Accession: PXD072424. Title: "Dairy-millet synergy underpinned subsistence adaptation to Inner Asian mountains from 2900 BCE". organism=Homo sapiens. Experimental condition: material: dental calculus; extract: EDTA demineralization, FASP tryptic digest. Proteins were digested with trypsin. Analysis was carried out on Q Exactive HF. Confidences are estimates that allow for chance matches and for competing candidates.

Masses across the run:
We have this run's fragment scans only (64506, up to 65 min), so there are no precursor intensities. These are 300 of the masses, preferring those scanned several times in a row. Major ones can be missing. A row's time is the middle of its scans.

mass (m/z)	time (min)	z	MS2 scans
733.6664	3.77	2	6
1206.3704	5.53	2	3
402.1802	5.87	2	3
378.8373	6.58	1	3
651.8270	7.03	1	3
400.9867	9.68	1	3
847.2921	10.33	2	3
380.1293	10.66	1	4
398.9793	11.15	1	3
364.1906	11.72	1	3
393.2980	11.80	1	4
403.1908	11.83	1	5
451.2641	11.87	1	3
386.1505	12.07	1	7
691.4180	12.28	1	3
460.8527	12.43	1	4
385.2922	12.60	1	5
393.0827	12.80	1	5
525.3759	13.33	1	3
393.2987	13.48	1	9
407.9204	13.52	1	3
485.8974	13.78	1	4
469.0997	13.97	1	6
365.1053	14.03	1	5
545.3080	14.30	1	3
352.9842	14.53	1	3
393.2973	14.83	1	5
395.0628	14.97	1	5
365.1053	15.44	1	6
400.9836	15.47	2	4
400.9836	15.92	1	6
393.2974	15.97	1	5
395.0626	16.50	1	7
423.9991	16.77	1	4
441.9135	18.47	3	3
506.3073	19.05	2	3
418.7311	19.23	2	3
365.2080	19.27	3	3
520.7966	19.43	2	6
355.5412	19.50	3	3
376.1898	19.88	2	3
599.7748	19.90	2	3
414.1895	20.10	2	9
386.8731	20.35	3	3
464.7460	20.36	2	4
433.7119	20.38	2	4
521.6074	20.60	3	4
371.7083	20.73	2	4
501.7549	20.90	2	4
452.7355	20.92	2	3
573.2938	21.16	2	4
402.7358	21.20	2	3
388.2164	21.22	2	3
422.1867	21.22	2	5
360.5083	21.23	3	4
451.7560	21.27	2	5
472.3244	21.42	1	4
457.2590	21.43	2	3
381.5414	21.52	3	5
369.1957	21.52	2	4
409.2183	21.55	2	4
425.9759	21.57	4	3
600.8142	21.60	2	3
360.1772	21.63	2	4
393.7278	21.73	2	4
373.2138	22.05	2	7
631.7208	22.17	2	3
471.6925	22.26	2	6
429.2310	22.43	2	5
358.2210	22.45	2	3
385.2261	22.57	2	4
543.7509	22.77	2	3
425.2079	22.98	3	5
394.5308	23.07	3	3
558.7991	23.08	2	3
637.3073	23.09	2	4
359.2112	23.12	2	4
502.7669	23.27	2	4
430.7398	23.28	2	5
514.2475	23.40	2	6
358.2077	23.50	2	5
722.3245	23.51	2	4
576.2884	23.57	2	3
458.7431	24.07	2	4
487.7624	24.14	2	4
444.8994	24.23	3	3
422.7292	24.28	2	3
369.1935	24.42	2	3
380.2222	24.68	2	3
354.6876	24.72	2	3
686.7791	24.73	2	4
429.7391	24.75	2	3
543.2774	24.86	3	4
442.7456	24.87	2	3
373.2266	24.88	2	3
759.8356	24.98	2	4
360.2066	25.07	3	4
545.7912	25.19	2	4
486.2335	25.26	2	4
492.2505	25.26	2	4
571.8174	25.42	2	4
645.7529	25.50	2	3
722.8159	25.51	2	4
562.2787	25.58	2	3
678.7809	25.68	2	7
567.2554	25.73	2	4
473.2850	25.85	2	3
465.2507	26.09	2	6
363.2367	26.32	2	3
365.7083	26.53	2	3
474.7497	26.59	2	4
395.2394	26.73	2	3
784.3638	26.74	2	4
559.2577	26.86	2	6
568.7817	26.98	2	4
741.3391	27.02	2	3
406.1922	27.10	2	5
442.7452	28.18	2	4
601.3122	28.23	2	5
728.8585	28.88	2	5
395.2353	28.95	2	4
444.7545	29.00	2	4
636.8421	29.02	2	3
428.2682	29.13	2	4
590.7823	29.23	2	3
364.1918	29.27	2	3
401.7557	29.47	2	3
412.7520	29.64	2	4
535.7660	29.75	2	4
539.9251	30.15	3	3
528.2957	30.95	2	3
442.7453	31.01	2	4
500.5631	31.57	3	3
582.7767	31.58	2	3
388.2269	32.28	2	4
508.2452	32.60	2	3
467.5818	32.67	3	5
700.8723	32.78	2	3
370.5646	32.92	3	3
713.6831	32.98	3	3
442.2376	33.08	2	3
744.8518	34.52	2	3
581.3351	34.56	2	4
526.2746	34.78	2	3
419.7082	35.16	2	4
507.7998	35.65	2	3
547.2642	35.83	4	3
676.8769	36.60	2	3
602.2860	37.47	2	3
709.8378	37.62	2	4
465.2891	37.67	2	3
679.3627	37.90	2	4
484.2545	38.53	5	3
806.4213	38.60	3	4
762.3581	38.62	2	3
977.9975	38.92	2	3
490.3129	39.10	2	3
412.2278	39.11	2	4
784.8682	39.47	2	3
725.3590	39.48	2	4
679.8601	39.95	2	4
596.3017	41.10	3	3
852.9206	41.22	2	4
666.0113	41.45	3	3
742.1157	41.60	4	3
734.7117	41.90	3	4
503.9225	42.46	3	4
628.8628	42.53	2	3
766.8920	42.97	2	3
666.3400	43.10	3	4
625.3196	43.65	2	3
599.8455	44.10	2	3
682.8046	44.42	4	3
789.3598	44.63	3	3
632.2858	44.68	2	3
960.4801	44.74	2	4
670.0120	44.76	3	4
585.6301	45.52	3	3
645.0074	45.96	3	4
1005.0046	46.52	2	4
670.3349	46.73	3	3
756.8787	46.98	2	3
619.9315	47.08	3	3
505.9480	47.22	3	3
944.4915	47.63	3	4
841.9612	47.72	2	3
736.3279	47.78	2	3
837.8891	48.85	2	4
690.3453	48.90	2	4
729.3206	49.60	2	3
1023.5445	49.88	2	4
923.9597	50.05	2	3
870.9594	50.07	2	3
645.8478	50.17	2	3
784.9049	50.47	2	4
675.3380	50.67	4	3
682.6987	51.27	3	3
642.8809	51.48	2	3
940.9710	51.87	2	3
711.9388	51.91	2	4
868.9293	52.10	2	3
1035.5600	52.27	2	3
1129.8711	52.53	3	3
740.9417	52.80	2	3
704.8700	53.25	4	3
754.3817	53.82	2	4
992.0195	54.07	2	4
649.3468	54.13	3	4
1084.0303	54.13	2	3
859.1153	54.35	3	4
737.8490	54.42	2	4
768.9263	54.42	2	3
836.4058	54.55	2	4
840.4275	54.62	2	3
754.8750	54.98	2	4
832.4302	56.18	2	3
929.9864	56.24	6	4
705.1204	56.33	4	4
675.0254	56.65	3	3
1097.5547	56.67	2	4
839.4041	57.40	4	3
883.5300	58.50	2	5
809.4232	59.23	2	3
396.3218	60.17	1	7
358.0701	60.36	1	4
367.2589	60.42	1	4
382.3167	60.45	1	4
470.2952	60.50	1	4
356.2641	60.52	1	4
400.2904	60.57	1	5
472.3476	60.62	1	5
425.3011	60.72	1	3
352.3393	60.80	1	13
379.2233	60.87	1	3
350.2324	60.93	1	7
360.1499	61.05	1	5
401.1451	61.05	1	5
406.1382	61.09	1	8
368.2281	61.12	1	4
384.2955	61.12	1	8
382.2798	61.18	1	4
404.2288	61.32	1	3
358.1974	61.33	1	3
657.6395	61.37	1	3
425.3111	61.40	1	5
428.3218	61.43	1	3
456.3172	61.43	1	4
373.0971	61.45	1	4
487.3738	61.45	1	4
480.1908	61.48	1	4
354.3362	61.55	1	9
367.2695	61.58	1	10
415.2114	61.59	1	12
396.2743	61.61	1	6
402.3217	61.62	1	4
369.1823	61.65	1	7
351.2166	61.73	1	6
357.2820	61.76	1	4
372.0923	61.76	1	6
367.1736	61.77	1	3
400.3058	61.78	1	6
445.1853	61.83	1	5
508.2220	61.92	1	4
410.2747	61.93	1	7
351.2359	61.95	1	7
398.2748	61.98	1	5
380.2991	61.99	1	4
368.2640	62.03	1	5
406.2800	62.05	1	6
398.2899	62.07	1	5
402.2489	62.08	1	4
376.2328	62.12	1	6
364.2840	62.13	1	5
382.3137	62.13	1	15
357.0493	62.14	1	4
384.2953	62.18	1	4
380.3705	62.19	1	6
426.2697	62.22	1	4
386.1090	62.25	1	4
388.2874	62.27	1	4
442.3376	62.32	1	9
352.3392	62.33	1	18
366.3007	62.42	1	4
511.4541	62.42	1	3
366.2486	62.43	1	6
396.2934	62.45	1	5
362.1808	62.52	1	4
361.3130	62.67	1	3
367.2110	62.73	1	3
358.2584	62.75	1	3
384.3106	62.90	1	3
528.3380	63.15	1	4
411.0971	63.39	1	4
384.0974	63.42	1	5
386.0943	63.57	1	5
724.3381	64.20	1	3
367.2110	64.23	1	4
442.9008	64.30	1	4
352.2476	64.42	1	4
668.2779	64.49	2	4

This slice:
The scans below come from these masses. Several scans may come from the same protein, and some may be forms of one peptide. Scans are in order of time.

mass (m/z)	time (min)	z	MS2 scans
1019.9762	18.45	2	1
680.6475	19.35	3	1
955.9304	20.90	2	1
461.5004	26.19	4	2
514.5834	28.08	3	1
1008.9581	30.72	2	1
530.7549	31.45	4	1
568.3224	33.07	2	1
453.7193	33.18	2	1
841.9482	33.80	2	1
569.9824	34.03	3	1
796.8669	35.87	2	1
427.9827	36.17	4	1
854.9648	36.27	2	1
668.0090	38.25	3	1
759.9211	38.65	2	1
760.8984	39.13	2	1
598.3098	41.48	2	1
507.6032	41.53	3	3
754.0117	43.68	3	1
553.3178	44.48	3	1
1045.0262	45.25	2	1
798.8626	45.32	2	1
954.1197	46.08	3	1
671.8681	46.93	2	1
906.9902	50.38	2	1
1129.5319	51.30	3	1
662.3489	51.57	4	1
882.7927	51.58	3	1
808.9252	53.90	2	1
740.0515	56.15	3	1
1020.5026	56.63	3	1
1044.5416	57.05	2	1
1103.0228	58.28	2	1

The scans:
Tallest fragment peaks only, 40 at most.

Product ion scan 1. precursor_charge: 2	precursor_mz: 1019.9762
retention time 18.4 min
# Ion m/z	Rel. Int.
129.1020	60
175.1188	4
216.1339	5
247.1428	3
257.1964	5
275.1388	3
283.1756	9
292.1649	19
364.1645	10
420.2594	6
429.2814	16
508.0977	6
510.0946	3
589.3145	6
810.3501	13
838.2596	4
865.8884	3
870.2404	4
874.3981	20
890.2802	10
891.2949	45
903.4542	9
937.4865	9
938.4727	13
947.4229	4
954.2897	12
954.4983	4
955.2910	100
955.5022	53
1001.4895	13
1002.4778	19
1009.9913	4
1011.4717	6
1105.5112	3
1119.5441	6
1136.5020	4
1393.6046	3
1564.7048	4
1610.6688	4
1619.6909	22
Annotation: 429.28 -> y(4) | 589.31 -> y(5) +C[+57.0215] | 903.45 -> y(7) +WQ | 1105.51 -> y(9) +SD | 1393.60 -> y(11) +C[+57.0215]Q | 1619.69 -> y(13) +PE | 810.35 -> y(13)++ | 874.40 -> y(14)++ +K | 292.16 -> b(2) +YK | 420.26 -> b(3) +K | 1136.50 -> b(9) | 1610.67 -> b(12) +WQC[+57.0215] | 129.10 -> y(1)-H2O | 257.20 -> y(2)-H2O | 865.89 -> y(14)-NH3++ | 275.14 -> b(2)-NH3 | 1011.47 -> precursor-NH3++ | 283.18 -> internal PGK
Call: YKKPEC[+57.0215]QSDWQC[+57.0215]PGKK, 0.90
Source protein: Antileukoproteinase (SLPI, P03973)

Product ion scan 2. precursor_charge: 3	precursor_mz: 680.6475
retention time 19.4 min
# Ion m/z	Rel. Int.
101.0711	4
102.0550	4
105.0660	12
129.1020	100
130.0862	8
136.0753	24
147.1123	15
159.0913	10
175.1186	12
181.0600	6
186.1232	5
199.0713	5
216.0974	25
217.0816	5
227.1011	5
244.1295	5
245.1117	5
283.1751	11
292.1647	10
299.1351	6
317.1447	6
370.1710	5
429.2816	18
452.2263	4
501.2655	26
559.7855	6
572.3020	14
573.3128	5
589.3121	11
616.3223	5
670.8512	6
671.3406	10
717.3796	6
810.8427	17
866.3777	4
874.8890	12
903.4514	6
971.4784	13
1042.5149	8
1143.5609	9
Against scan 1, the neutral mass is about 0.98 Da heavier. Shared peaks include that scan's b(2), y(4), y(5) and y(7). Moved by the same mass, divided by the ion's charge: that scan's y(13)++ to 810.84, y(14)++ to 874.89.
Annotation: 147.11 -> y(1) +K | 429.28 -> y(4) +PGK | 589.31 -> y(5) +C[+57.0215] | 717.38 -> y(6) +Q | 903.45 -> y(7) +W | 452.23 -> y(7)++ | 810.84 -> y(13)++ | 874.89 -> y(14)++ +K | 292.16 -> b(2) +YK | 129.10 -> y(1)-H2O | 130.09 -> y(1)-NH3 | 866.38 -> y(14)-NH3++ | 283.18 -> internal PGK | 101.07 -> Imm-Q | 102.06 -> Imm-E | 136.08 -> Imm-Y | 159.09 -> Imm-W
Call: YKKPEC[+57.0215]Q[+0.9840]SDWQC[+57.0215]PGKK, 0.85
Source protein: Antileukoproteinase (SLPI, P03973)

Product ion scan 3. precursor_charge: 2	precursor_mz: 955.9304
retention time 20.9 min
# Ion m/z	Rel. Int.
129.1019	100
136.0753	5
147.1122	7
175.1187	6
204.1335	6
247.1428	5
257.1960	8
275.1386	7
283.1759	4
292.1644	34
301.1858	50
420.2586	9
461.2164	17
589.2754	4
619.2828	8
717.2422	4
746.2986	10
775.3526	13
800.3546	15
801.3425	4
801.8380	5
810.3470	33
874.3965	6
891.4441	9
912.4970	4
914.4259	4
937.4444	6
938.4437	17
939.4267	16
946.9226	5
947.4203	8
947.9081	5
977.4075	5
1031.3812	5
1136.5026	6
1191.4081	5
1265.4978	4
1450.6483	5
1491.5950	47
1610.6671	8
Relative to scan 1, this peptide measures about 128.09 Da lighter. Shared peaks include that scan's b(2), b(3), b(9) and b(12). Moved by the same mass: that scan's y(4) to 301.19 (y(3) here), y(5) to 461.22 (y(4) here), y(7) to 775.35 (y(6) here), y(9) to 977.41 (y(8) here), y(11) to 1265.50 (y(10) here).
Annotation: 147.11 -> y(1) +K | 204.13 -> y(2) +G | 301.19 -> y(3) +P | 461.22 -> y(4) +C[+57.0215] | 589.28 -> y(5) +Q | 775.35 -> y(6) +W | 977.41 -> y(8) +SD | 1265.50 -> y(10) +C[+57.0215]Q | 1491.60 -> y(12) +PE | 746.30 -> y(12)++ | 810.35 -> y(13)++ +K | 874.40 -> y(14)++ +K | 292.16 -> b(2) +YK | 420.26 -> b(3) +K | 1136.50 -> b(9) | 1450.65 -> b(11) +WQ | 1610.67 -> b(12) +C[+57.0215] | 129.10 -> y(1)-H2O | 283.18 -> y(3)-H2O | 801.34 -> y(13)-H2O++ | 801.84 -> y(13)-NH3++ | 275.14 -> b(2)-NH3 | 946.92 -> precursor-H2O++ | 947.42 -> precursor-NH3++ | 257.20 -> internal KK | 136.08 -> Imm-Y
Call: YKKPEC[+57.0215]QSDWQC[+57.0215]PGK, 0.99
Source protein: Antileukoproteinase (SLPI, P03973)

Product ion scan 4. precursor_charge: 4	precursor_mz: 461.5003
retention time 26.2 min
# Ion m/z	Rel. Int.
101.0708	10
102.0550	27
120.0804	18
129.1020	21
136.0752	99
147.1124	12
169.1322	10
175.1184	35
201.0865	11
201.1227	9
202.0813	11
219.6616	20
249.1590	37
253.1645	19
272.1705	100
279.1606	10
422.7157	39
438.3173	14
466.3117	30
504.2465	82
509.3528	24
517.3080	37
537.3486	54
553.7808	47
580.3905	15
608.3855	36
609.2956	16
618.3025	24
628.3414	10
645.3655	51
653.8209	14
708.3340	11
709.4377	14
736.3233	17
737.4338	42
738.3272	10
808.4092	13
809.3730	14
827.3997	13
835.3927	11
Annotation: 175.12 -> y(1) +R | 272.17 -> y(2) +P | 279.16 -> y(4)++ +RQ[+0.9840] | 422.72 -> y(7)++ +GTE | 504.25 -> y(8)++ +Y | 553.78 -> y(9)++ +V | 618.30 -> y(10)++ +E | 653.82 -> y(11)++ +A | 466.31 -> b(4) | 537.35 -> b(5) +A | 608.39 -> b(6) +A | 737.43 -> b(7) +E | 827.40 -> y(7)-NH3 | 609.30 -> y(10)-H2O++ | 253.16 -> b(2)-NH3 | 438.32 -> a(4) | 509.35 -> a(5) | 580.39 -> a(6) | 709.44 -> a(7) | 201.09 -> internal AE | 102.06 -> Imm-E | 136.08 -> Imm-Y
Call: LRPVAAEVYGTERQ[+0.9840]PR, 0.98
Source protein: Lactotransferrin (LTF, P02788)

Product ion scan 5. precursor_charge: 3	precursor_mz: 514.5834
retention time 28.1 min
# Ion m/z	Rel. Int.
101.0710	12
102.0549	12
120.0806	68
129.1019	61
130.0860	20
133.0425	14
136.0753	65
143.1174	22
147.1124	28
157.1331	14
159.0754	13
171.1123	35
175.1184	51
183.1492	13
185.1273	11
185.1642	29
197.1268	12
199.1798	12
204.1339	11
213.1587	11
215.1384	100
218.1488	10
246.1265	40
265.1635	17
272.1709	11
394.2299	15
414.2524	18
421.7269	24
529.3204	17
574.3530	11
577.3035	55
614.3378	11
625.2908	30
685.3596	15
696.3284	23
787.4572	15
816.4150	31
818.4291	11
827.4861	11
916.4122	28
Annotation: 175.12 -> y(1) +R | 529.32 -> y(4) +PTR | 265.16 -> y(4)++ | 421.73 -> y(7)++ +TPN[+0.9840] | 577.30 -> y(10)++ +PVD | 414.25 -> y(3)-H2O | 133.04 -> a(1) | 246.13 -> a(2)
Call: C[+57.0215]LDPVDTPN[+0.9840]PTRR, 0.55
Source protein: Antileukoproteinase (SLPI, P03973), if the peptide is right

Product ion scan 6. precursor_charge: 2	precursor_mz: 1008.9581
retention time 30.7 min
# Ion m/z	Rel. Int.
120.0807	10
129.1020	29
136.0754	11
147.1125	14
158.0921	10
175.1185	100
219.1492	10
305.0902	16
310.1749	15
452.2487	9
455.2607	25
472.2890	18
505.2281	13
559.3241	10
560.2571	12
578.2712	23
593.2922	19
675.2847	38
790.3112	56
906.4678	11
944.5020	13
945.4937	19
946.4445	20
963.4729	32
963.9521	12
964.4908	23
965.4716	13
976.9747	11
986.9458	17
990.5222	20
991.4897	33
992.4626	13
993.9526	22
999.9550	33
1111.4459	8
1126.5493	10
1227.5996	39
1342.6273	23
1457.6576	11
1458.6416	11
Annotation: 175.12 -> y(1) +R | 472.29 -> y(4) +PSL | 559.32 -> y(5) +S | 906.47 -> y(8) +PYS | 963.47 -> y(9) +G | 1126.55 -> y(10) +Y | 1227.60 -> y(11) +T | 1342.63 -> y(12) +D | 1457.66 -> y(13) +D | 305.09 -> b(3) +SGC[+57.0215] | 560.26 -> b(5) +VR | 675.28 -> b(6) +D | 790.31 -> b(7) +D | 1111.45 -> b(10) +TYG | 158.09 -> y(1)-NH3 | 455.26 -> y(4)-NH3 | 999.96 -> precursor-H2O++ | 136.08 -> Imm-Y
Call: SGC[+57.0215]VRDDTYGPYSSPSLR, 0.99
Source protein: Scavenger receptor cysteine-rich domain-containing protein DMBT1 (DMBT1, Q9UGM3)

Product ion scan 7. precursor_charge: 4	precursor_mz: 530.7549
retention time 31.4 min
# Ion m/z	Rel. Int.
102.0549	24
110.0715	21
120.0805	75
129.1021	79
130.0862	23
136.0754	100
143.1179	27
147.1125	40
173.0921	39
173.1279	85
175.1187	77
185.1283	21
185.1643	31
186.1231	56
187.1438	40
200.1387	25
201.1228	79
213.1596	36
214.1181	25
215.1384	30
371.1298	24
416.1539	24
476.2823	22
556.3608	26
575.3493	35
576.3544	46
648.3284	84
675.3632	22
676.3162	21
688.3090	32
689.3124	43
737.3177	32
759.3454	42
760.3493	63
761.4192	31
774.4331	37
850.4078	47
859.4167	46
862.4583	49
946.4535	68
Annotation: 175.12 -> y(1) +R | 186.12 -> y(3)++ +PV | 556.36 -> y(5) +GK | 416.15 -> b(3) +DHY | 676.32 -> b(5) +IF | 102.05 -> Imm-E | 110.07 -> Imm-H | 120.08 -> Imm-F | 136.08 -> Imm-Y
Call: DHYIFYC[+57.0215]EGELHGKPVR, 0.90
Source protein: Lipocalin-1 (LCN1, P31025)

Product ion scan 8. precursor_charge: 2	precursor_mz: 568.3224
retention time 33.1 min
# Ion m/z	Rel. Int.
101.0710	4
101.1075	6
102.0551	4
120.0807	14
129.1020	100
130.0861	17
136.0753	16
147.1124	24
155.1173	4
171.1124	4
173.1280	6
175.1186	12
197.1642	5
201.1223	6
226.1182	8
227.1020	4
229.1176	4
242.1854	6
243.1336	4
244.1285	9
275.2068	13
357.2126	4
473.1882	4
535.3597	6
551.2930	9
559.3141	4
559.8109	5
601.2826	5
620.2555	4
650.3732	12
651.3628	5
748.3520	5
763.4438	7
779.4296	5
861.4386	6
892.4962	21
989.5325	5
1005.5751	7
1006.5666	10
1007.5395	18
Annotation: 147.11 -> y(1) +K | 275.21 -> y(2) +K | 535.36 -> y(4) +FL | 779.43 -> y(6) +Q[+0.9840]N[+0.9840] | 1007.54 -> y(8) +DL | 244.13 -> b(2) +KD | 357.21 -> b(3) +L | 601.28 -> b(5) +Q[+0.9840]N[+0.9840] | 748.35 -> b(6) +F | 861.44 -> b(7) +L | 989.53 -> b(8) +K | 129.10 -> y(1)-H2O | 130.09 -> y(1)-NH3 | 226.12 -> b(2)-H2O | 227.10 -> b(2)-NH3 | 101.11 -> a(1) | 559.31 -> precursor-H2O++ | 559.81 -> precursor-NH3++ | 201.12 -> internal DL-CO | 229.12 -> internal DL | 242.19 -> internal LK | 243.13 -> internal LQ[+0.9840] | 473.19 -> internal DLQ[+0.9840]N[+0.9840] | 120.08 -> Imm-F
Call: KDLQ[+0.9840]N[+0.9840]FLKK, 0.99
Source protein: Protein S100-A9 (S100A9, P06702)

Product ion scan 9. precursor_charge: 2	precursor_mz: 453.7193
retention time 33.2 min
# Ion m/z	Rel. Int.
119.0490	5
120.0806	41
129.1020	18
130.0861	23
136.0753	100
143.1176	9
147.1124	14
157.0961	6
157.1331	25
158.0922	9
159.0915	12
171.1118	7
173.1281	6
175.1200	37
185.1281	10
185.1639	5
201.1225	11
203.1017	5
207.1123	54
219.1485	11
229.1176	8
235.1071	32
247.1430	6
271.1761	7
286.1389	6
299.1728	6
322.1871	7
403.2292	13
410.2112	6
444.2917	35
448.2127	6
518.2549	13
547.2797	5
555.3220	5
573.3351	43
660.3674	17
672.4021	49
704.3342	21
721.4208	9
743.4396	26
Annotation: 175.12 -> y(1) +R | 403.23 -> y(3) +ID | 518.25 -> y(4) +D | 704.33 -> y(5) +W | 203.10 -> b(2) +TT | 158.09 -> y(1)-NH3 | 159.09 -> Imm-W
Call: TTWDIDR, 0.95
Source protein: Probable maltase-glucoamylase 2 (MGAM2, Q2M2H8)

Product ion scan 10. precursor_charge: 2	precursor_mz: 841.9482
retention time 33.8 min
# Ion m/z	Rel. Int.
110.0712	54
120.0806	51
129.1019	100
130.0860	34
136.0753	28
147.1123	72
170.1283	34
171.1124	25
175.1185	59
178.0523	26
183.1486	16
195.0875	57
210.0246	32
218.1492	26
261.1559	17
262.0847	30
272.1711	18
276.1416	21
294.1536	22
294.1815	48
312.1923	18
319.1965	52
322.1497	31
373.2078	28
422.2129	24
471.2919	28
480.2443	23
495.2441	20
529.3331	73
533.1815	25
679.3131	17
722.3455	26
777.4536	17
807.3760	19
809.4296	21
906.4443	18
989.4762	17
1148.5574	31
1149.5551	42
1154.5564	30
Annotation: 147.11 -> y(1) +K | 294.18 -> y(2) +F | 480.24 -> y(4) +GE | 722.35 -> y(6) +NQ | 1148.56 -> y(10) | 129.10 -> y(1)-H2O | 130.09 -> y(1)-NH3 | 110.07 -> Imm-H | 120.08 -> Imm-F | 1149.56 -> y(10) 13C
Call: VKLGHPDTLNQGEFK, 0.80
Source protein: Protein S100-A9 (S100A9, P06702), if the peptide is right

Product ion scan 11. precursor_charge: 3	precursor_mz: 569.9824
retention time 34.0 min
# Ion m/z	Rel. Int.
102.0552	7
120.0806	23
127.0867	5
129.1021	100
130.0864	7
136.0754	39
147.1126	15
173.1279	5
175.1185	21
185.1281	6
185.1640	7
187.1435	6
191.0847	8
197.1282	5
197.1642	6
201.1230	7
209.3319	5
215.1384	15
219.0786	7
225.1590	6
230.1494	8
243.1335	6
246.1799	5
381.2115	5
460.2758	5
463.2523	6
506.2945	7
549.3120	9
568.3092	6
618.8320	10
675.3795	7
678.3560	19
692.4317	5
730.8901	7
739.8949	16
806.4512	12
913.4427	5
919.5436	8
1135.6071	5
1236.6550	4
Annotation: 175.12 -> y(1) +R | 549.31 -> y(4) +NFI | 678.36 -> y(5) +E | 806.45 -> y(6) +K | 460.28 -> y(7)++ +L | 1135.61 -> y(9) +SE | 568.31 -> y(9)++ | 1236.66 -> y(10) +T | 618.83 -> y(10)++ | 675.38 -> y(11)++ +L | 739.89 -> y(12)++ +E | 230.15 -> b(2) +TK | 730.89 -> y(12)-H2O++ | 102.06 -> Imm-E | 120.08 -> Imm-F
Call: TKELTSELKENFIR, 0.99
Source protein: Neutrophil gelatinase-associated lipocalin (LCN2, P80188)

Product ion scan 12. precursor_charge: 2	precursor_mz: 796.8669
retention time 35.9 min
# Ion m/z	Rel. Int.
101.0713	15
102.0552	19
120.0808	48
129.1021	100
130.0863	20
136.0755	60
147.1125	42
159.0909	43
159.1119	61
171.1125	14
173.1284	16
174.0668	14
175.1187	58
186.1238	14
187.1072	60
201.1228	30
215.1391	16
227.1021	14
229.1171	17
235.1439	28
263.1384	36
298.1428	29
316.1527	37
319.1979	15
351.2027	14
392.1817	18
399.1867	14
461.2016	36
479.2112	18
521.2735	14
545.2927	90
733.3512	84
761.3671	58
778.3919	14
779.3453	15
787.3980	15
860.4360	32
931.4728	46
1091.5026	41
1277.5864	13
Annotation: 147.11 -> y(1) +K | 319.20 -> y(3) +AT | 545.29 -> y(5) +PE | 761.37 -> y(7) +SQ[+0.9840] | 860.44 -> y(8) +V | 931.47 -> y(9) +A | 1091.50 -> y(10) +C[+57.0215] | 1277.59 -> y(11) +W | 187.11 -> b(2) +SV | 316.15 -> b(3) +Q[+0.9840] | 129.10 -> y(1)-H2O | 130.09 -> y(1)-NH3 | 298.14 -> b(3)-H2O | 159.11 -> a(2) | 171.11 -> internal AV | 201.12 -> internal VQ[+0.9840]-CO | 227.10 -> internal Q[+0.9840]P | 229.12 -> internal VQ[+0.9840] | 399.19 -> internal PEAT | 102.06 -> Imm-E | 159.09 -> Imm-W
Call: SVQ[+0.9840]WC[+57.0215]AVSQ[+0.9840]PEATK, 0.99
Source protein: Lactotransferrin (LTF, P02788)

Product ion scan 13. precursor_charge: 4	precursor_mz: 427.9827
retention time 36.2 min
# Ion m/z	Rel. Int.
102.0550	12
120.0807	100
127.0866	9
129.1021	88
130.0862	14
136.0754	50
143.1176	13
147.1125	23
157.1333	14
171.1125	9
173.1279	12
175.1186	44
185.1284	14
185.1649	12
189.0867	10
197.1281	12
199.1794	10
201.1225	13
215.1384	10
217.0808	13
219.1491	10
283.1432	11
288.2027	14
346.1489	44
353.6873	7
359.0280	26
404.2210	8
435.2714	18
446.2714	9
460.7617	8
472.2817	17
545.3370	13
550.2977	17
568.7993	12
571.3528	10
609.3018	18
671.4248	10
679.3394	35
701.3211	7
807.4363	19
Relative to scan 11, the neutral mass is about 0.98 Da heavier. The peaks in common include that scan's y(1). Shifted by that mass, divided by the ion's charge: scan 11's y(4) to 550.30, y(5) to 679.34, y(6) to 807.44, y(7)++ to 460.76, y(9)++ to 568.80.
Annotation: 175.12 -> y(1) +R | 288.20 -> y(2) +I | 435.27 -> y(3) +F | 550.30 -> y(4) +N[+0.9840] | 679.34 -> y(5) +E | 807.44 -> y(6) +K | 404.22 -> y(6)++ | 460.76 -> y(7)++ +L | 568.80 -> y(9)++ +SE | 102.06 -> Imm-E | 120.08 -> Imm-F
Call: TKELTSELKEN[+0.9840]FIR, 0.98
Source protein: Neutrophil gelatinase-associated lipocalin (LCN2, P80188)

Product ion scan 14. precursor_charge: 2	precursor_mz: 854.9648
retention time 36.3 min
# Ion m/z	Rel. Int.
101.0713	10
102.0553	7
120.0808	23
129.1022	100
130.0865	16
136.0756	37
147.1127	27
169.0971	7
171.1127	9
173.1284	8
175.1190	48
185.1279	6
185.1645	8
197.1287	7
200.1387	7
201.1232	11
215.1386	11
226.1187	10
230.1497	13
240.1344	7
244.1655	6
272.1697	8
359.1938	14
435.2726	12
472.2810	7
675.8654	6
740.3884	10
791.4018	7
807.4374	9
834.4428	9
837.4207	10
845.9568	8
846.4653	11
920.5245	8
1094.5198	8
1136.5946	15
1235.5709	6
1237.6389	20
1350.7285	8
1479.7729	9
The same neutral mass as scan 13, at another charge and at about the same time. Shared peaks include scan 13's y(1), y(3) and y(6).
Annotation: 175.12 -> y(1) +R | 435.27 -> y(3) +FI | 807.44 -> y(6) +KEN[+0.9840] | 920.52 -> y(7) +L | 1136.59 -> y(9) +SE | 1237.64 -> y(10) +T | 1350.73 -> y(11) +L | 675.87 -> y(11)++ | 1479.77 -> y(12) +E | 740.39 -> y(12)++ | 230.15 -> b(2) +TK | 359.19 -> b(3) +E | 472.28 -> b(4) +L | 845.96 -> precursor-H2O++ | 102.06 -> Imm-E | 120.08 -> Imm-F | 846.47 -> precursor-H2O++ 13C
Call: TKELTSELKEN[+0.9840]FIR, 0.98
Source protein: Neutrophil gelatinase-associated lipocalin (LCN2, P80188)

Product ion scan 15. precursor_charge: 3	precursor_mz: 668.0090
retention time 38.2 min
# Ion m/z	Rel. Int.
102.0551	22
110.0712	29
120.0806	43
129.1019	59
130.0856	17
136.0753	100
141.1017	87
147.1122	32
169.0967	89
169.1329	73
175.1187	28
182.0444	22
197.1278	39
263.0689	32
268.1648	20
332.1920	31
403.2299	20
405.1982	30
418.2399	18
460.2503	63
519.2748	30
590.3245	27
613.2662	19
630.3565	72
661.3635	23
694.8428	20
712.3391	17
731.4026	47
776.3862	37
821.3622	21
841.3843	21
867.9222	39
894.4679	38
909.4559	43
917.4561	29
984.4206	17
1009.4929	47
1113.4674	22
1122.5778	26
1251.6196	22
Annotation: 175.12 -> y(1) +R | 519.27 -> y(4) +WSA | 1009.49 -> b(8) | 1122.58 -> b(9) +L | 102.06 -> Imm-E | 110.07 -> Imm-H | 136.08 -> Imm-Y
Call: KERQ[+0.9840]LHSQ[+0.9840]LYPTWSAR, 0.35
Source protein: Transcription factor 7-like 1 (TCF7L1, Q9HCS4), if the peptide is right

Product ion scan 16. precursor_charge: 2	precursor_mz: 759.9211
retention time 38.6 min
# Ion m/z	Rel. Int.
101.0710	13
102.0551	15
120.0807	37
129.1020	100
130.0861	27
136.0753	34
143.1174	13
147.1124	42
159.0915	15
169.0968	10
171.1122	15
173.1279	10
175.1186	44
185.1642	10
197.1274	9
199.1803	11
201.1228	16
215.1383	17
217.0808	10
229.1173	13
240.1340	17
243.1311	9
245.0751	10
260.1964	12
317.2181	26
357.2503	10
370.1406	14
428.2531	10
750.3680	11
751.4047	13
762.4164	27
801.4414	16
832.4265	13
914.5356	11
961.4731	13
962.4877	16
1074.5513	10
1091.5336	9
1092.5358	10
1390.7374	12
Annotation: 147.11 -> y(1) +K | 260.20 -> y(2) +L | 317.22 -> y(3) +G | 801.44 -> y(7) | 914.54 -> y(8) +L | 1390.74 -> y(13) | 832.43 -> b(8) | 961.47 -> b(9) +E | 1074.55 -> b(10) +L | 129.10 -> y(1)-H2O | 130.09 -> y(1)-NH3 | 428.25 -> y(4)-NH3 | 169.10 -> b(2)-NH3 | 751.40 -> precursor-NH3++ | 101.07 -> Imm-Q | 102.06 -> Imm-E | 120.08 -> Imm-F
Call: KGGSFQLNELQGLK, 0.99
Source protein: Lactotransferrin (LTF, P02788)

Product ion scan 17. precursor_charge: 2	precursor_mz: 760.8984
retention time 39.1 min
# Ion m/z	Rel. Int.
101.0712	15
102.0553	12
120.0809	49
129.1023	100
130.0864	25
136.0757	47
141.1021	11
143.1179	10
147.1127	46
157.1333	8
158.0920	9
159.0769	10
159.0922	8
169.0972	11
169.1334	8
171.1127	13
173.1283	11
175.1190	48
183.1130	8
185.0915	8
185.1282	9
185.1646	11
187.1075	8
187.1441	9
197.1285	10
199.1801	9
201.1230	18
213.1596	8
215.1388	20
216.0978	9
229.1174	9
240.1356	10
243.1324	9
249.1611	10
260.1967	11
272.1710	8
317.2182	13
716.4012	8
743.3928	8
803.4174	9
Compared with scan 16, this peptide measures about 1.95 Da heavier. Recurring here: scan 16's y(1), y(2) and y(3).
Annotation: 147.11 -> y(1) +K | 260.20 -> y(2) +L | 317.22 -> y(3) +G | 803.42 -> y(7) | 129.10 -> y(1)-H2O | 130.09 -> y(1)-NH3 | 169.10 -> b(2)-NH3 | 101.07 -> Imm-Q | 102.06 -> Imm-E | 120.08 -> Imm-F
Call: KGGSFQLN[+0.9840]ELQ[+0.9840]GLK, 0.60; KGGSFQ[+0.9840]LNELQ[+0.9840]GLK, 0.05
The fragments leave the site open.
Source protein: Lactotransferrin (LTF, P02788), if the peptide is right

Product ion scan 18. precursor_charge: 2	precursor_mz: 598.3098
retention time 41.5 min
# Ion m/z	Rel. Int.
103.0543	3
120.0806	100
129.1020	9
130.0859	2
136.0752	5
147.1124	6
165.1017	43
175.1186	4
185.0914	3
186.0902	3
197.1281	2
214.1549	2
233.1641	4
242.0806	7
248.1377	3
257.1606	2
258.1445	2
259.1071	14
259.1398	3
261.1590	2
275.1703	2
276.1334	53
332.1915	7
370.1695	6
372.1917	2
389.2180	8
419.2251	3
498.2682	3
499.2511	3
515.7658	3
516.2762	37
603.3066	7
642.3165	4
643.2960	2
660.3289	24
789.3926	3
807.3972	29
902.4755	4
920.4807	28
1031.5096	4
Annotation: 147.11 -> y(1) +K | 275.17 -> y(2) +Q | 332.19 -> y(3) +G | 419.23 -> y(4) +S | 516.28 -> y(5) +P | 603.31 -> y(6) +S | 660.33 -> y(7) +G | 807.40 -> y(8) +F | 920.48 -> y(9) +L | 276.13 -> b(2) +FQ | 389.22 -> b(3) +L | 129.10 -> y(1)-H2O | 130.09 -> y(1)-NH3 | 257.16 -> y(2)-H2O | 258.14 -> y(2)-NH3 | 498.27 -> y(5)-H2O | 499.25 -> y(5)-NH3 | 642.32 -> y(7)-H2O | 643.30 -> y(7)-NH3 | 789.39 -> y(8)-H2O | 902.48 -> y(9)-H2O | 515.77 -> y(10)-H2O++ | 259.11 -> b(2)-NH3 | 372.19 -> b(3)-NH3 | 248.14 -> a(2) | 185.09 -> internal SP | 233.16 -> internal LF-CO | 261.16 -> internal LF | 370.17 -> internal PSGQ | 120.08 -> Imm-F
Call: FQLFGSPSGQK, 0.99
Source protein: Lactotransferrin (LTF, P02788)

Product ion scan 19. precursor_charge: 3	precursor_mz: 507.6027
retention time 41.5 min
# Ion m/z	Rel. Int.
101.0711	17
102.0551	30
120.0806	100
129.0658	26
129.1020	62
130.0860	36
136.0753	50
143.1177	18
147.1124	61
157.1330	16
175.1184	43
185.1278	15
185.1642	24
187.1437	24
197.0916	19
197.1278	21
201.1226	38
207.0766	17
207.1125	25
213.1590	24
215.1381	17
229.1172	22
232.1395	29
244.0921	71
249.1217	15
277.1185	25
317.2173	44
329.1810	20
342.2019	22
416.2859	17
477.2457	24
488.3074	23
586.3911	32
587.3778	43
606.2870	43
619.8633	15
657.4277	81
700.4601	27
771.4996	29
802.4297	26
Annotation: 147.11 -> y(1) +K | 317.22 -> y(3) +GL | 802.43 -> y(7) | 477.25 -> b(5) | 606.29 -> b(6) +Q[+0.9840] | 129.10 -> y(1)-H2O | 130.09 -> y(1)-NH3 | 102.06 -> Imm-E | 120.08 -> Imm-F
Call: KGGSFQ[+0.9840]LNELQ[+0.9840]GLK, 0.45; KGGSFQ[+0.9840]LN[+0.9840]ELQGLK, 0.35
The fragments leave the site open.
Source protein: Lactotransferrin (LTF, P02788), if the peptide is right

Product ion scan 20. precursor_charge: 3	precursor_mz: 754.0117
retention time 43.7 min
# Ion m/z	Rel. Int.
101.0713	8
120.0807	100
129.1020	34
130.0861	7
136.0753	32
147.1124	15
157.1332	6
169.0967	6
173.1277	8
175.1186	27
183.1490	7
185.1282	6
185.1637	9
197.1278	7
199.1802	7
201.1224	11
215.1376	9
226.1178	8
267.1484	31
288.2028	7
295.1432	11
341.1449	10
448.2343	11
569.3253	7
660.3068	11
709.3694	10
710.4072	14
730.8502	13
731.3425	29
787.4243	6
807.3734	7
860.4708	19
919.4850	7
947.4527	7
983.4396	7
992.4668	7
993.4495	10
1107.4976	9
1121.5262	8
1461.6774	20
Annotation: 175.12 -> y(1) +R | 448.23 -> y(3) +LC[+57.0215] | 660.31 -> y(5) +PN[+0.9840] | 807.37 -> y(6) +F | 993.45 -> y(8) +GQ[+0.9840] | 1121.53 -> y(9) +K | 1461.68 -> y(13) | 731.34 -> y(13)++ | 983.44 -> y(18)++ | 295.14 -> b(2) +FF | 267.15 -> a(2) | 197.13 -> internal VP | 226.12 -> internal PGA | 341.14 -> internal PGAD | 120.08 -> Imm-F
Call: FFSASC[+57.0215]VPGADKGQ[+0.9840]FPN[+0.9840]LC[+57.0215]R, 0.85
Source protein: Lactotransferrin (LTF, P02788)

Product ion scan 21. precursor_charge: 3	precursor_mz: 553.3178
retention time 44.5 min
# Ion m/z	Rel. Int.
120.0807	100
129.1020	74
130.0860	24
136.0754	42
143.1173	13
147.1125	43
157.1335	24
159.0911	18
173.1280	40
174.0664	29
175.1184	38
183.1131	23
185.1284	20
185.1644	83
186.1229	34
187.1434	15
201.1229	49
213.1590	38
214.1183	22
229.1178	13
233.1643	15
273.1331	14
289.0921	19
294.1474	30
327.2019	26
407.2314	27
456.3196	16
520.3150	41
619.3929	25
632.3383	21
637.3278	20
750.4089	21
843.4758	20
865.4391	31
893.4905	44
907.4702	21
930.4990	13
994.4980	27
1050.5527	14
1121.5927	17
Annotation: 147.11 -> y(1) +K | 294.15 -> y(2) +M[+15.9949] | 865.44 -> y(7) | 1121.59 -> y(9) +KQ | 129.10 -> y(1)-H2O | 130.09 -> y(1)-NH3 | 159.09 -> Imm-W
Call: KPPVIKQVWTNAM[+15.9949]K picked at isotope +2, 0.50
Source protein: Isoform 3 of Forkhead-associated domain-containing protein 1 (FHAD1, B1AJZ9-3) (or a close relative), if the peptide is right

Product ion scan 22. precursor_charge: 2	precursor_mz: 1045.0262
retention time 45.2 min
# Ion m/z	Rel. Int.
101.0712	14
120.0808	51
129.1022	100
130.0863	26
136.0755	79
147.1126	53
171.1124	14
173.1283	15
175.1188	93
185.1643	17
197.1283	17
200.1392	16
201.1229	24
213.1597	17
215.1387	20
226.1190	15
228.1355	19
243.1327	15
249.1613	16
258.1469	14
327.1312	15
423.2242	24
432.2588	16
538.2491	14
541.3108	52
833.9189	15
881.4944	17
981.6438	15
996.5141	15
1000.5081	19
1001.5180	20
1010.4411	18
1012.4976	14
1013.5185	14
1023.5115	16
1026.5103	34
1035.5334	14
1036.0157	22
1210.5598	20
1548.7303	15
Annotation: 147.11 -> y(1) +K | 423.22 -> y(3) +FE | 538.25 -> y(4) +D | 1548.73 -> y(13) | 213.16 -> b(2) +LV | 541.31 -> b(5) +GRD | 881.49 -> b(8) +PKN[+0.9840] | 996.51 -> b(9) +N[+0.9840] | 833.92 -> b(15)++ | 129.10 -> y(1)-H2O | 130.09 -> y(1)-NH3 | 258.15 -> y(2)-H2O | 185.16 -> a(2) | 1036.02 -> precursor-H2O++ | 120.08 -> Imm-F
Call: LVGRDPKN[+0.9840]N[+0.9840]LEALEDFEK, 0.90
Source protein: Lipocalin-1 (LCN1, P31025)

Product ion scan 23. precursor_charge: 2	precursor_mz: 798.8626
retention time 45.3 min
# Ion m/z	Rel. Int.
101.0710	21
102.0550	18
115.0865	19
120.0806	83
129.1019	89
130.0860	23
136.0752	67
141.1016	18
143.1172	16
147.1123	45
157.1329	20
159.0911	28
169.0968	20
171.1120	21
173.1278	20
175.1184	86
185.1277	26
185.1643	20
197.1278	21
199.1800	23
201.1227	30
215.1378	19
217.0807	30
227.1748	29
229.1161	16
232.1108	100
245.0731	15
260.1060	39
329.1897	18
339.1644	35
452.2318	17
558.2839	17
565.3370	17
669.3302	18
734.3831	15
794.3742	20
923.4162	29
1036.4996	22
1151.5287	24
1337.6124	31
Annotation: 175.12 -> y(1) +R | 452.23 -> y(3) +NY | 794.37 -> y(6) +VQN[+0.9840] | 923.42 -> y(7) +E | 1036.50 -> y(8) +I | 1151.53 -> y(9) +D | 1337.61 -> y(10) +W | 260.11 -> b(2) +C[+57.0215]V | 232.11 -> a(2) | 101.07 -> Imm-Q | 102.06 -> Imm-E | 136.08 -> Imm-Y | 159.09 -> Imm-W
Call: C[+57.0215]VWDIEVQN[+0.9840]NYR, 0.75; C[+57.0215]VWDIEVQ[+0.9840]NNYR, 0.20
The fragments leave the site open.
Source protein: Scavenger receptor cysteine-rich domain-containing protein DMBT1 (DMBT1, Q9UGM3)

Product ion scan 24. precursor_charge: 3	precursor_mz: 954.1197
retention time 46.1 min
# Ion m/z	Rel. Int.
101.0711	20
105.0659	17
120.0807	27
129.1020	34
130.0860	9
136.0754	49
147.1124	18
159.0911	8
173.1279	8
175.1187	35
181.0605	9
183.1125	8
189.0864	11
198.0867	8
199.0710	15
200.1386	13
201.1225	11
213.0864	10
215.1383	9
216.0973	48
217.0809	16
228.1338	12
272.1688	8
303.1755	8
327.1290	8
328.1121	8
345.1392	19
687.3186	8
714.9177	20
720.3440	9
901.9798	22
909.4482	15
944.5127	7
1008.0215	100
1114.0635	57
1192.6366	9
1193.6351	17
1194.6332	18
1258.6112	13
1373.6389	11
Annotation: 175.12 -> y(1) +R | 714.92 -> y(13)++ | 901.98 -> y(16)++ +C[+57.0215]VD | 1008.02 -> y(18)++ +PN[+0.9840] | 1114.06 -> y(20)++ +PD | 1258.61 -> y(23)++ +SSD | 216.10 -> b(2) +SQ | 345.14 -> b(3) +Q[+0.9840] | 198.09 -> b(2)-H2O | 199.07 -> b(2)-NH3 | 327.13 -> b(3)-H2O | 328.11 -> b(3)-NH3 | 189.09 -> internal Q[+0.9840]S-CO | 213.09 -> internal DP | 217.08 -> internal Q[+0.9840]S | 101.07 -> Imm-Q | 136.08 -> Imm-Y
Call: SQQ[+0.9840]SSDPDPN[+0.9840]C[+57.0215]VDRPVEGYLAVAVVR, 0.85
Source protein: Lactotransferrin (LTF, P02788)

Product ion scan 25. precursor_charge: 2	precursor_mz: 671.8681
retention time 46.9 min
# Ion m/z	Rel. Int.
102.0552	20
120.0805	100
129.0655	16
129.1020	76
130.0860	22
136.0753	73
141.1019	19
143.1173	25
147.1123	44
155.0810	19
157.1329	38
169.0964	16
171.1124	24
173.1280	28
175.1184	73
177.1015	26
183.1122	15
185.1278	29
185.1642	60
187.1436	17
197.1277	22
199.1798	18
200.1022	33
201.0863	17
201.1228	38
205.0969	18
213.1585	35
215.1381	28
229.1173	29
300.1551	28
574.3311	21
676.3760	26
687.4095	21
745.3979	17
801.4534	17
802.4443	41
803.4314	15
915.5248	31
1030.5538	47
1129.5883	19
Annotation: 175.12 -> y(1) +R | 574.33 -> y(5) | 687.41 -> y(6) +I | 802.44 -> y(7) +D | 915.52 -> y(8) +L | 1030.55 -> y(9) +N[+0.9840] | 129.07 -> b(2) +AG | 200.10 -> b(3) +A | 300.16 -> internal ALN[+0.9840]
Call: AGALN[+0.9840]LDITGQLR, 0.99
Source protein: BPI fold-containing family B member 2 (BPIFB2, Q8N4F0)

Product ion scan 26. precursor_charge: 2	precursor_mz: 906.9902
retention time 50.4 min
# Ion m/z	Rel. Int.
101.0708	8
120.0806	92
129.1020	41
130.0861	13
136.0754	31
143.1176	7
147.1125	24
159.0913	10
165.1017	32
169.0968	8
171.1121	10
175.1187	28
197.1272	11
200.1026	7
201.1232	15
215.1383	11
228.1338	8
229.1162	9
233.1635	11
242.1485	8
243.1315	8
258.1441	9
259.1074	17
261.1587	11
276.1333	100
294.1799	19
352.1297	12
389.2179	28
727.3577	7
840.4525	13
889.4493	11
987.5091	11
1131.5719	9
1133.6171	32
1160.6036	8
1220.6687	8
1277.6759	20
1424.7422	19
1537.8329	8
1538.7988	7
Against scan 18, the neutral mass is about 617.36 Da heavier. Shared peaks include scan 18's b(2), b(3) and y(1). Moved by the same mass: scan 18's y(5) to 1133.62 (y(10) here), y(6) to 1220.67 (y(11) here), y(7) to 1277.68 (y(12) here), y(8) to 1424.74 (y(13) here), y(9) to 1537.83 (y(14) here).
Annotation: 147.11 -> y(1) +K | 294.18 -> y(2) +F | 1133.62 -> y(10) | 1220.67 -> y(11) +S | 1277.68 -> y(12) +G | 1424.74 -> y(13) +F | 1537.83 -> y(14) +L | 276.13 -> b(2) +FQ | 389.22 -> b(3) +L | 129.10 -> y(1)-H2O | 130.09 -> y(1)-NH3 | 259.11 -> b(2)-NH3 | 201.12 -> internal DL-CO | 229.12 -> internal DL | 233.16 -> internal LF-CO | 242.15 -> internal QL | 258.14 -> internal Q[+0.9840]K | 261.16 -> internal LF | 101.07 -> Imm-Q | 120.08 -> Imm-F
Call: FQLFGSPSGQ[+0.9840]KDLLFK, 0.80
Source protein: Lactotransferrin (LTF, P02788), if the peptide is right

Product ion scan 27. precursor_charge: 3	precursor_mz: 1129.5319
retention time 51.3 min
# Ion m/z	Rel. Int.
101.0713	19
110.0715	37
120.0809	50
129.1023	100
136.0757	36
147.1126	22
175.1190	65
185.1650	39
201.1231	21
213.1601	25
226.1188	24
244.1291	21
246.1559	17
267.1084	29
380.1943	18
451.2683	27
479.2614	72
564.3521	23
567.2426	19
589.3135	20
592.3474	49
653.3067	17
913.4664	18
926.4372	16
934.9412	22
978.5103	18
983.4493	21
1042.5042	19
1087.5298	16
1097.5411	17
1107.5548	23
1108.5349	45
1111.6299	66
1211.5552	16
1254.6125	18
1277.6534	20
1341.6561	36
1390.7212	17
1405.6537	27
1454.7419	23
Annotation: 175.12 -> y(1) +R | 246.16 -> y(2) +A | 653.31 -> y(5) +M[+31.9898]LM | 913.47 -> y(7) +FI | 1042.50 -> y(8) +E | 1405.65 -> y(11) +SFE | 213.16 -> b(2) +VI | 479.26 -> b(4) +EH | 592.35 -> b(5) +I | 983.45 -> b(8) +M[+15.9949]ED | 1211.56 -> b(10) +LD | 934.94 -> b(16)++ | 1108.53 -> b(19)++ +LSF | 926.44 -> b(16)-NH3++ | 185.17 -> a(2) | 451.27 -> a(4) | 564.35 -> a(5) | 201.12 -> internal LS | 244.13 -> internal DK | 267.11 -> internal EH | 380.19 -> internal IEH | 101.07 -> Imm-Q | 110.07 -> Imm-H | 120.08 -> Imm-F
Call: VIEHIM[+15.9949]EDLDTNADKQLSFEEFIM[+31.9898]LMAR, 0.30; VIEHIM[+15.9949]EDLDTNADKQLSFEEFIMLM[+31.9898]AR, 0.10
The fragments leave the site open.
Source protein: Protein S100-A9 (S100A9, P06702), if the peptide is right

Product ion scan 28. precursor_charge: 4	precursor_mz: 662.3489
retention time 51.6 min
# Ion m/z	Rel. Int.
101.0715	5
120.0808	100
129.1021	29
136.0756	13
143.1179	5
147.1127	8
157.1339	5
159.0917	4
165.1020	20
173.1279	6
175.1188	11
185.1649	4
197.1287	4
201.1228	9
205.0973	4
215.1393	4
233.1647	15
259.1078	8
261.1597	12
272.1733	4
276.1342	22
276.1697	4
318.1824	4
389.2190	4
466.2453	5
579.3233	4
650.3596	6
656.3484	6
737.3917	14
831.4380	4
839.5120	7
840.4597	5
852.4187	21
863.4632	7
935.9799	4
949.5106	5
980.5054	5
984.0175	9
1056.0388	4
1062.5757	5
Annotation: 175.12 -> y(1) +R | 466.25 -> y(4) +GFS | 579.32 -> y(5) +I | 650.36 -> y(6) +A | 737.39 -> y(7) +S | 852.42 -> y(8) +D | 980.51 -> y(9) +K | 863.46 -> y(15)++ | 984.02 -> y(18)++ +PSG | 656.35 -> y(18)+++ | 1056.04 -> y(20)++ +GS | 276.13 -> b(2) +FQ | 389.22 -> b(3) +L | 259.11 -> b(2)-NH3 | 205.10 -> internal FG | 233.16 -> internal LF-CO | 261.16 -> internal LF | 276.17 -> internal FK | 318.18 -> internal LFG | 101.07 -> Imm-Q | 120.08 -> Imm-F
Call: FQLFGSPSGQ[+0.9840]KDLLFKDSAIGFSR, 0.80; FQLFGSPSGQKDLLFKDSAIGFSR picked at isotope +1, 0.10
The extra dalton could be deamidation or an isotope peak.
Source protein: Lactotransferrin (LTF, P02788)

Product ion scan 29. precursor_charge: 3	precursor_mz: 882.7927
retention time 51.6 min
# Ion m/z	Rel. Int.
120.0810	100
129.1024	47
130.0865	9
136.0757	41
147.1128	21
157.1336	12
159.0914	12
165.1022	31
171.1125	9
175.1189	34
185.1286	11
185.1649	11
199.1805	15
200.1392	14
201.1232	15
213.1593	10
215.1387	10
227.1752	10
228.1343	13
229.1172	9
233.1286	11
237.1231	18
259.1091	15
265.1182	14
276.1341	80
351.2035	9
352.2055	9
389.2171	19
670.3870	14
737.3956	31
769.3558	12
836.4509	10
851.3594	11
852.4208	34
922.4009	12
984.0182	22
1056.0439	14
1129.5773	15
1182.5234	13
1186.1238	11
Annotation: 175.12 -> y(1) +R | 737.40 -> y(7) | 852.42 -> y(8) +D | 984.02 -> y(18)++ | 1056.04 -> y(20)++ +GS | 1129.58 -> y(21)++ +F | 1186.12 -> y(22)++ +L | 276.13 -> b(2) +FQ | 389.22 -> b(3) +L | 259.11 -> b(2)-NH3 | 157.13 -> internal AI-CO | 171.11 -> internal IG | 185.13 -> internal AI | 199.18 -> internal LL-CO | 201.12 -> internal DL-CO | 227.18 -> internal LL | 229.12 -> internal DL | 120.08 -> Imm-F
Call: FQLFGSPSGQ[+0.9840]KDLLFKDSAIGFSR, 0.75
Source protein: Lactotransferrin (LTF, P02788), if the peptide is right

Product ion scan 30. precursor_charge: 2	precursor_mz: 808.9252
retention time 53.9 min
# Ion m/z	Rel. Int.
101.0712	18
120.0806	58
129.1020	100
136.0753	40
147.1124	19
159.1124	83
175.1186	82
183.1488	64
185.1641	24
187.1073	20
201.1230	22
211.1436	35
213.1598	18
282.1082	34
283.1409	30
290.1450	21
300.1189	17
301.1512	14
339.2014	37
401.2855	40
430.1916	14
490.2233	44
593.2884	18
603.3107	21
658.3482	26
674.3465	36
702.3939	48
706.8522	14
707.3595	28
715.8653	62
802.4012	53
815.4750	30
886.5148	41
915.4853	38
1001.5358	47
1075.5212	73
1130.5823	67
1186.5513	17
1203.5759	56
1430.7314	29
Annotation: 175.12 -> y(1) +R | 401.29 -> y(3) +LL | 702.39 -> y(5) +WN[+0.9840] | 815.48 -> y(6) +I | 886.51 -> y(7) +A | 1001.54 -> y(8) +D | 1130.58 -> y(9) +E | 658.35 -> y(11)++ +GK | 1430.73 -> y(12) +N[+0.9840] | 715.87 -> y(12)++ | 187.11 -> b(2) +SV | 706.85 -> y(12)-H2O++ | 707.36 -> y(12)-NH3++ | 159.11 -> a(2) | 301.15 -> internal N[+0.9840]GK | 430.19 -> internal N[+0.9840]GKE
Call: SVN[+0.9840]GKEDAIWN[+0.9840]LLR, 0.75; SVNGKEDAIWN[+0.9840]LLR picked at isotope +1, 0.10
The extra dalton could be deamidation or an isotope peak.
Source protein: Lactotransferrin (LTF, P02788)

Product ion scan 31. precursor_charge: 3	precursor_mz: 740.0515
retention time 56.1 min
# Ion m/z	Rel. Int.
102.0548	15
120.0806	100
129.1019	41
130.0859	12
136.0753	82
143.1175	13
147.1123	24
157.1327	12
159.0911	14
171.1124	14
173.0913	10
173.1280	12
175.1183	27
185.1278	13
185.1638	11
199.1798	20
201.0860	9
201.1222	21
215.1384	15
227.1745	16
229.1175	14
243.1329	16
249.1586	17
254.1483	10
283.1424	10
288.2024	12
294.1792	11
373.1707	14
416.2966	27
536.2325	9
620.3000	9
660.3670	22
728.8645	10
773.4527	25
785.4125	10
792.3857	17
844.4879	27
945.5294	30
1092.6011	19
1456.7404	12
Annotation: 147.11 -> y(1) +K | 416.30 -> y(3) +LR | 660.37 -> y(5) +Q[+0.9840]N[+0.9840] | 773.45 -> y(6) +I | 844.49 -> y(7) +A | 945.53 -> y(8) +T | 1092.60 -> y(9) +F | 1456.74 -> y(13) | 728.86 -> y(13)++ | 785.41 -> y(14)++ +L | 229.12 -> b(2) +ID | 373.17 -> b(4) +SG | 129.10 -> y(1)-H2O | 130.09 -> y(1)-NH3 | 201.12 -> a(2) | 143.12 -> internal GL-CO | 157.13 -> internal AI-CO | 171.11 -> internal GL | 173.09 -> internal TA | 185.13 -> internal AI | 215.14 -> internal IQ[+0.9840]-CO | 243.13 -> internal IQ[+0.9840] | 120.08 -> Imm-F | 136.08 -> Imm-Y
Call: IDSGLYLGSGYFTAIQ[+0.9840]N[+0.9840]LRK, 0.98
Source protein: Lactotransferrin (LTF, P02788)

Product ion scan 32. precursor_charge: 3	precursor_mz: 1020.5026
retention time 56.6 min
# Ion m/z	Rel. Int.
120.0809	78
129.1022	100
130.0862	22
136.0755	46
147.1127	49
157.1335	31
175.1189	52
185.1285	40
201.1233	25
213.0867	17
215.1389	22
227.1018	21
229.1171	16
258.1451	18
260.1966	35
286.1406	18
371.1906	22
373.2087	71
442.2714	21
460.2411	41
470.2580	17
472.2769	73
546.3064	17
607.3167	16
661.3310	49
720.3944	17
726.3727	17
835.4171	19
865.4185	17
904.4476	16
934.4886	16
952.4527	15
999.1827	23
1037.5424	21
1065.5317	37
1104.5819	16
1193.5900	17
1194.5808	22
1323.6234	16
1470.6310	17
Annotation: 147.11 -> y(1) +K | 373.21 -> y(3) +PE | 460.24 -> y(4) +S | 607.32 -> y(5) +F | 720.39 -> y(6) +L | 835.42 -> y(7) +D | 934.49 -> y(8) +V | 1104.58 -> y(10) +GL | 546.31 -> b(4) | 661.33 -> b(5) +D | 865.42 -> b(7) +GF | 952.45 -> b(8) +S | 1065.53 -> b(9) +L | 904.45 -> b(15)++ | 129.10 -> y(1)-H2O | 130.09 -> y(1)-NH3 | 258.15 -> y(2)-H2O | 1037.54 -> a(9) | 201.12 -> internal SL | 227.10 -> internal PE | 229.12 -> internal DL | 371.19 -> internal Q[+0.9840]LQ | 120.08 -> Imm-F
Call: FRIEDGFSLKEQ[+0.9840]LQDM[+15.9949]GLVDLFSPEK picked at isotope +1, 0.75; FRIEDGFSLKEQLQ[+0.9840]DM[+15.9949]GLVDLFSPEK picked at isotope +1, 0.10
Source protein: Antithrombin-III (SERPINC1, P01008)

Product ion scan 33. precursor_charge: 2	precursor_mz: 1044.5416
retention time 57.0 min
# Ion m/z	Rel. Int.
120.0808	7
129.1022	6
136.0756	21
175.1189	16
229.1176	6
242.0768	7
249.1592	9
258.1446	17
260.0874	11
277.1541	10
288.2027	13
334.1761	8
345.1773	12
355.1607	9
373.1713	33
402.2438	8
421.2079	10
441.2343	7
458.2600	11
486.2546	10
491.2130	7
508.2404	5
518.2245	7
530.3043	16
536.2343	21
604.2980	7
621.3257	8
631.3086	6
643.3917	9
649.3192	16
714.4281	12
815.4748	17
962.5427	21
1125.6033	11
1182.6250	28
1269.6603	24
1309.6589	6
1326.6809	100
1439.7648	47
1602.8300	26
Against scan 31, this peptide measures about 130.06 Da lighter. The peaks in common include scan 31's b(2) and b(4). Moved by the same mass: that scan's y(5) to 530.30 (y(4) here), y(6) to 643.39 (y(5) here), y(7) to 714.43 (y(6) here), y(8) to 815.47 (y(7) here), y(9) to 962.54 (y(8) here).
Annotation: 175.12 -> y(1) +R | 288.20 -> y(2) +L | 402.24 -> y(3) +N | 530.30 -> y(4) +Q | 643.39 -> y(5) +I | 714.43 -> y(6) +A | 815.47 -> y(7) +T | 962.54 -> y(8) +F | 1125.60 -> y(9) +Y | 1182.63 -> y(10) +G | 1269.66 -> y(11) +S | 1326.68 -> y(12) +G | 1439.76 -> y(13) +L | 1602.83 -> y(14) +Y | 229.12 -> b(2) +ID | 373.17 -> b(4) +SG | 486.25 -> b(5) +L | 649.32 -> b(6) +Y | 1309.66 -> y(12)-NH3 | 355.16 -> b(4)-H2O | 631.31 -> b(6)-H2O | 345.18 -> a(4) | 458.26 -> a(5) | 621.33 -> a(6) | 242.08 -> internal DSG-H2O | 249.16 -> internal LY-CO | 258.14 -> internal SGL | 260.09 -> internal DSG | 277.15 -> internal LY | 334.18 -> internal GLY | 421.21 -> internal SGLY | 120.08 -> Imm-F | 136.08 -> Imm-Y
Call: IDSGLYLGSGYFTAIQNLR, 0.99
Source protein: Lactotransferrin (LTF, P02788)

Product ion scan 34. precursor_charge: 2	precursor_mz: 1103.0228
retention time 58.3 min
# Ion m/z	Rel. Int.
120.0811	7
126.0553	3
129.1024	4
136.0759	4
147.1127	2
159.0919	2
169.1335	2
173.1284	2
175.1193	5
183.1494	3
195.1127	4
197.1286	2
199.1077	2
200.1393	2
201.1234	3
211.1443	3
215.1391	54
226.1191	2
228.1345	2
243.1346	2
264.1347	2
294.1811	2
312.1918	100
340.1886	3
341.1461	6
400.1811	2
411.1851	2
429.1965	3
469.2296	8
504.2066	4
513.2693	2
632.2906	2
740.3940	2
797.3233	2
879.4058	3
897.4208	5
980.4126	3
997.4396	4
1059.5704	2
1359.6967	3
Annotation: 215.14 -> y(2) +PV | 312.19 -> y(3) +P | 201.12 -> b(2) +SI | 997.44 -> b(8) | 197.13 -> y(2)-H2O | 294.18 -> y(3)-H2O | 980.41 -> b(8)-NH3 | 173.13 -> a(2) | 183.15 -> internal PL-CO | 195.11 -> internal PP | 199.11 -> internal PT | 211.14 -> internal PL | 243.13 -> internal LE | 340.19 -> internal PLE | 429.20 -> internal EPTT | 469.23 -> internal PLEE | 120.08 -> Imm-F | 136.08 -> Imm-Y | 159.09 -> Imm-W
Call: SIGFEWNYPLEEPTTEPPV, 0.90
Source protein: Pancreatic adenocarcinoma up-regulated factor (ZG16B, Q96DA0)

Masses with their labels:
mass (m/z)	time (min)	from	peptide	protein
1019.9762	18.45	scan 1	YKKPEC[+57.0215]QSDWQC[+57.0215]PGKK	SLPI
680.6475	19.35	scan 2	YKKPEC[+57.0215]Q[+0.9840]SDWQC[+57.0215]PGKK	SLPI
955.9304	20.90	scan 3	YKKPEC[+57.0215]QSDWQC[+57.0215]PGK	SLPI
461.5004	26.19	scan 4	LRPVAAEVYGTERQ[+0.9840]PR	LTF
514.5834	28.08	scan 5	C[+57.0215]LDPVDTPN[+0.9840]PTRR (uncertain)	SLPI, if the peptide is right
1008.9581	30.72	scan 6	SGC[+57.0215]VRDDTYGPYSSPSLR	DMBT1
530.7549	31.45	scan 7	DHYIFYC[+57.0215]EGELHGKPVR	LCN1
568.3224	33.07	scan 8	KDLQ[+0.9840]N[+0.9840]FLKK	S100A9
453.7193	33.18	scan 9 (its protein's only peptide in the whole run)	TTWDIDR	MGAM2 (rests on one peptide)
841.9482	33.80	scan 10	VKLGHPDTLNQGEFK (uncertain)	S100A9, if the peptide is right
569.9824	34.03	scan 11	TKELTSELKENFIR	LCN2
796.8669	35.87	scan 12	SVQ[+0.9840]WC[+57.0215]AVSQ[+0.9840]PEATK	LTF
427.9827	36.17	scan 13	TKELTSELKEN[+0.9840]FIR	LCN2
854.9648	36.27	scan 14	TKELTSELKEN[+0.9840]FIR	LCN2
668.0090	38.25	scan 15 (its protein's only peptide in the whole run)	KERQ[+0.9840]LHSQ[+0.9840]LYPTWSAR (only a guess)	TCF7L1, if the peptide is right (rests on one peptide)
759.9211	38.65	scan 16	KGGSFQLNELQGLK	LTF
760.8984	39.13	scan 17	KGGSFQLN[+0.9840]ELQ[+0.9840]GLK (uncertain)	LTF, if the peptide is right
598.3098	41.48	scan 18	FQLFGSPSGQK	LTF
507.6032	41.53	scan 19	KGGSFQ[+0.9840]LNELQ[+0.9840]GLK (only a guess)	LTF, if the peptide is right
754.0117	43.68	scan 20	FFSASC[+57.0215]VPGADKGQ[+0.9840]FPN[+0.9840]LC[+57.0215]R	LTF
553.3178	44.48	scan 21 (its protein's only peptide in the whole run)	KPPVIKQVWTNAM[+15.9949]K picked at isotope +2 (uncertain)	FHAD1 (or a close relative), if the peptide is right (rests on one peptide)
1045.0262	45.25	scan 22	LVGRDPKN[+0.9840]N[+0.9840]LEALEDFEK	LCN1
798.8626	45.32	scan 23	C[+57.0215]VWDIEVQN[+0.9840]NYR (site uncertain)	DMBT1
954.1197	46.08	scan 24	SQQ[+0.9840]SSDPDPN[+0.9840]C[+57.0215]VDRPVEGYLAVAVVR	LTF
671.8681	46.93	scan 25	AGALN[+0.9840]LDITGQLR	BPIFB2
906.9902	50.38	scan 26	FQLFGSPSGQ[+0.9840]KDLLFK (uncertain)	LTF, if the peptide is right
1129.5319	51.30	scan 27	VIEHIM[+15.9949]EDLDTNADKQLSFEEFIM[+31.9898]LMAR (only a guess)	S100A9, if the peptide is right
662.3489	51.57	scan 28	FQLFGSPSGQ[+0.9840]KDLLFKDSAIGFSR (uncertain)	LTF
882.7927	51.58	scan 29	FQLFGSPSGQ[+0.9840]KDLLFKDSAIGFSR (uncertain)	LTF, if the peptide is right
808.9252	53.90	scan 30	SVN[+0.9840]GKEDAIWN[+0.9840]LLR (uncertain)	LTF
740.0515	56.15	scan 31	IDSGLYLGSGYFTAIQ[+0.9840]N[+0.9840]LRK	LTF
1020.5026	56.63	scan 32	FRIEDGFSLKEQ[+0.9840]LQDM[+15.9949]GLVDLFSPEK picked at isotope +1 (uncertain)	SERPINC1
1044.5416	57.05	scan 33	IDSGLYLGSGYFTAIQNLR	LTF
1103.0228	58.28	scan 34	SIGFEWNYPLEEPTTEPPV	ZG16B

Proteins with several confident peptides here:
- Scans 1, 2 and 3: 2 peptides of Antileukoproteinase (SLPI, P03973). These scans cover residues 46-61 of its 132 residues. Scan 5 may belong here too.
- Scans 4, 12, 16, 18, 20, 24, 28, 30, 31 and 33: 10 peptides of Lactotransferrin (LTF, P02788). These scans cover residues 24-37, 93-108, 119-132, 171-190, 278-291, 305-328, 333-352 and 436-461 of its 710 residues. Scans 17, 19, 26 and 29 may belong here too.
- Scans 6 and 23: 2 peptides of Scavenger receptor cysteine-rich domain-containing protein DMBT1 (DMBT1, Q9UGM3). These scans cover residues 2034-2045 and 2321-2338 of its 2413 residues.
- Scans 7 and 22: 2 peptides of Lipocalin-1 (LCN1, P31025). These scans cover residues 113-129 and 133-150 of its 176 residues.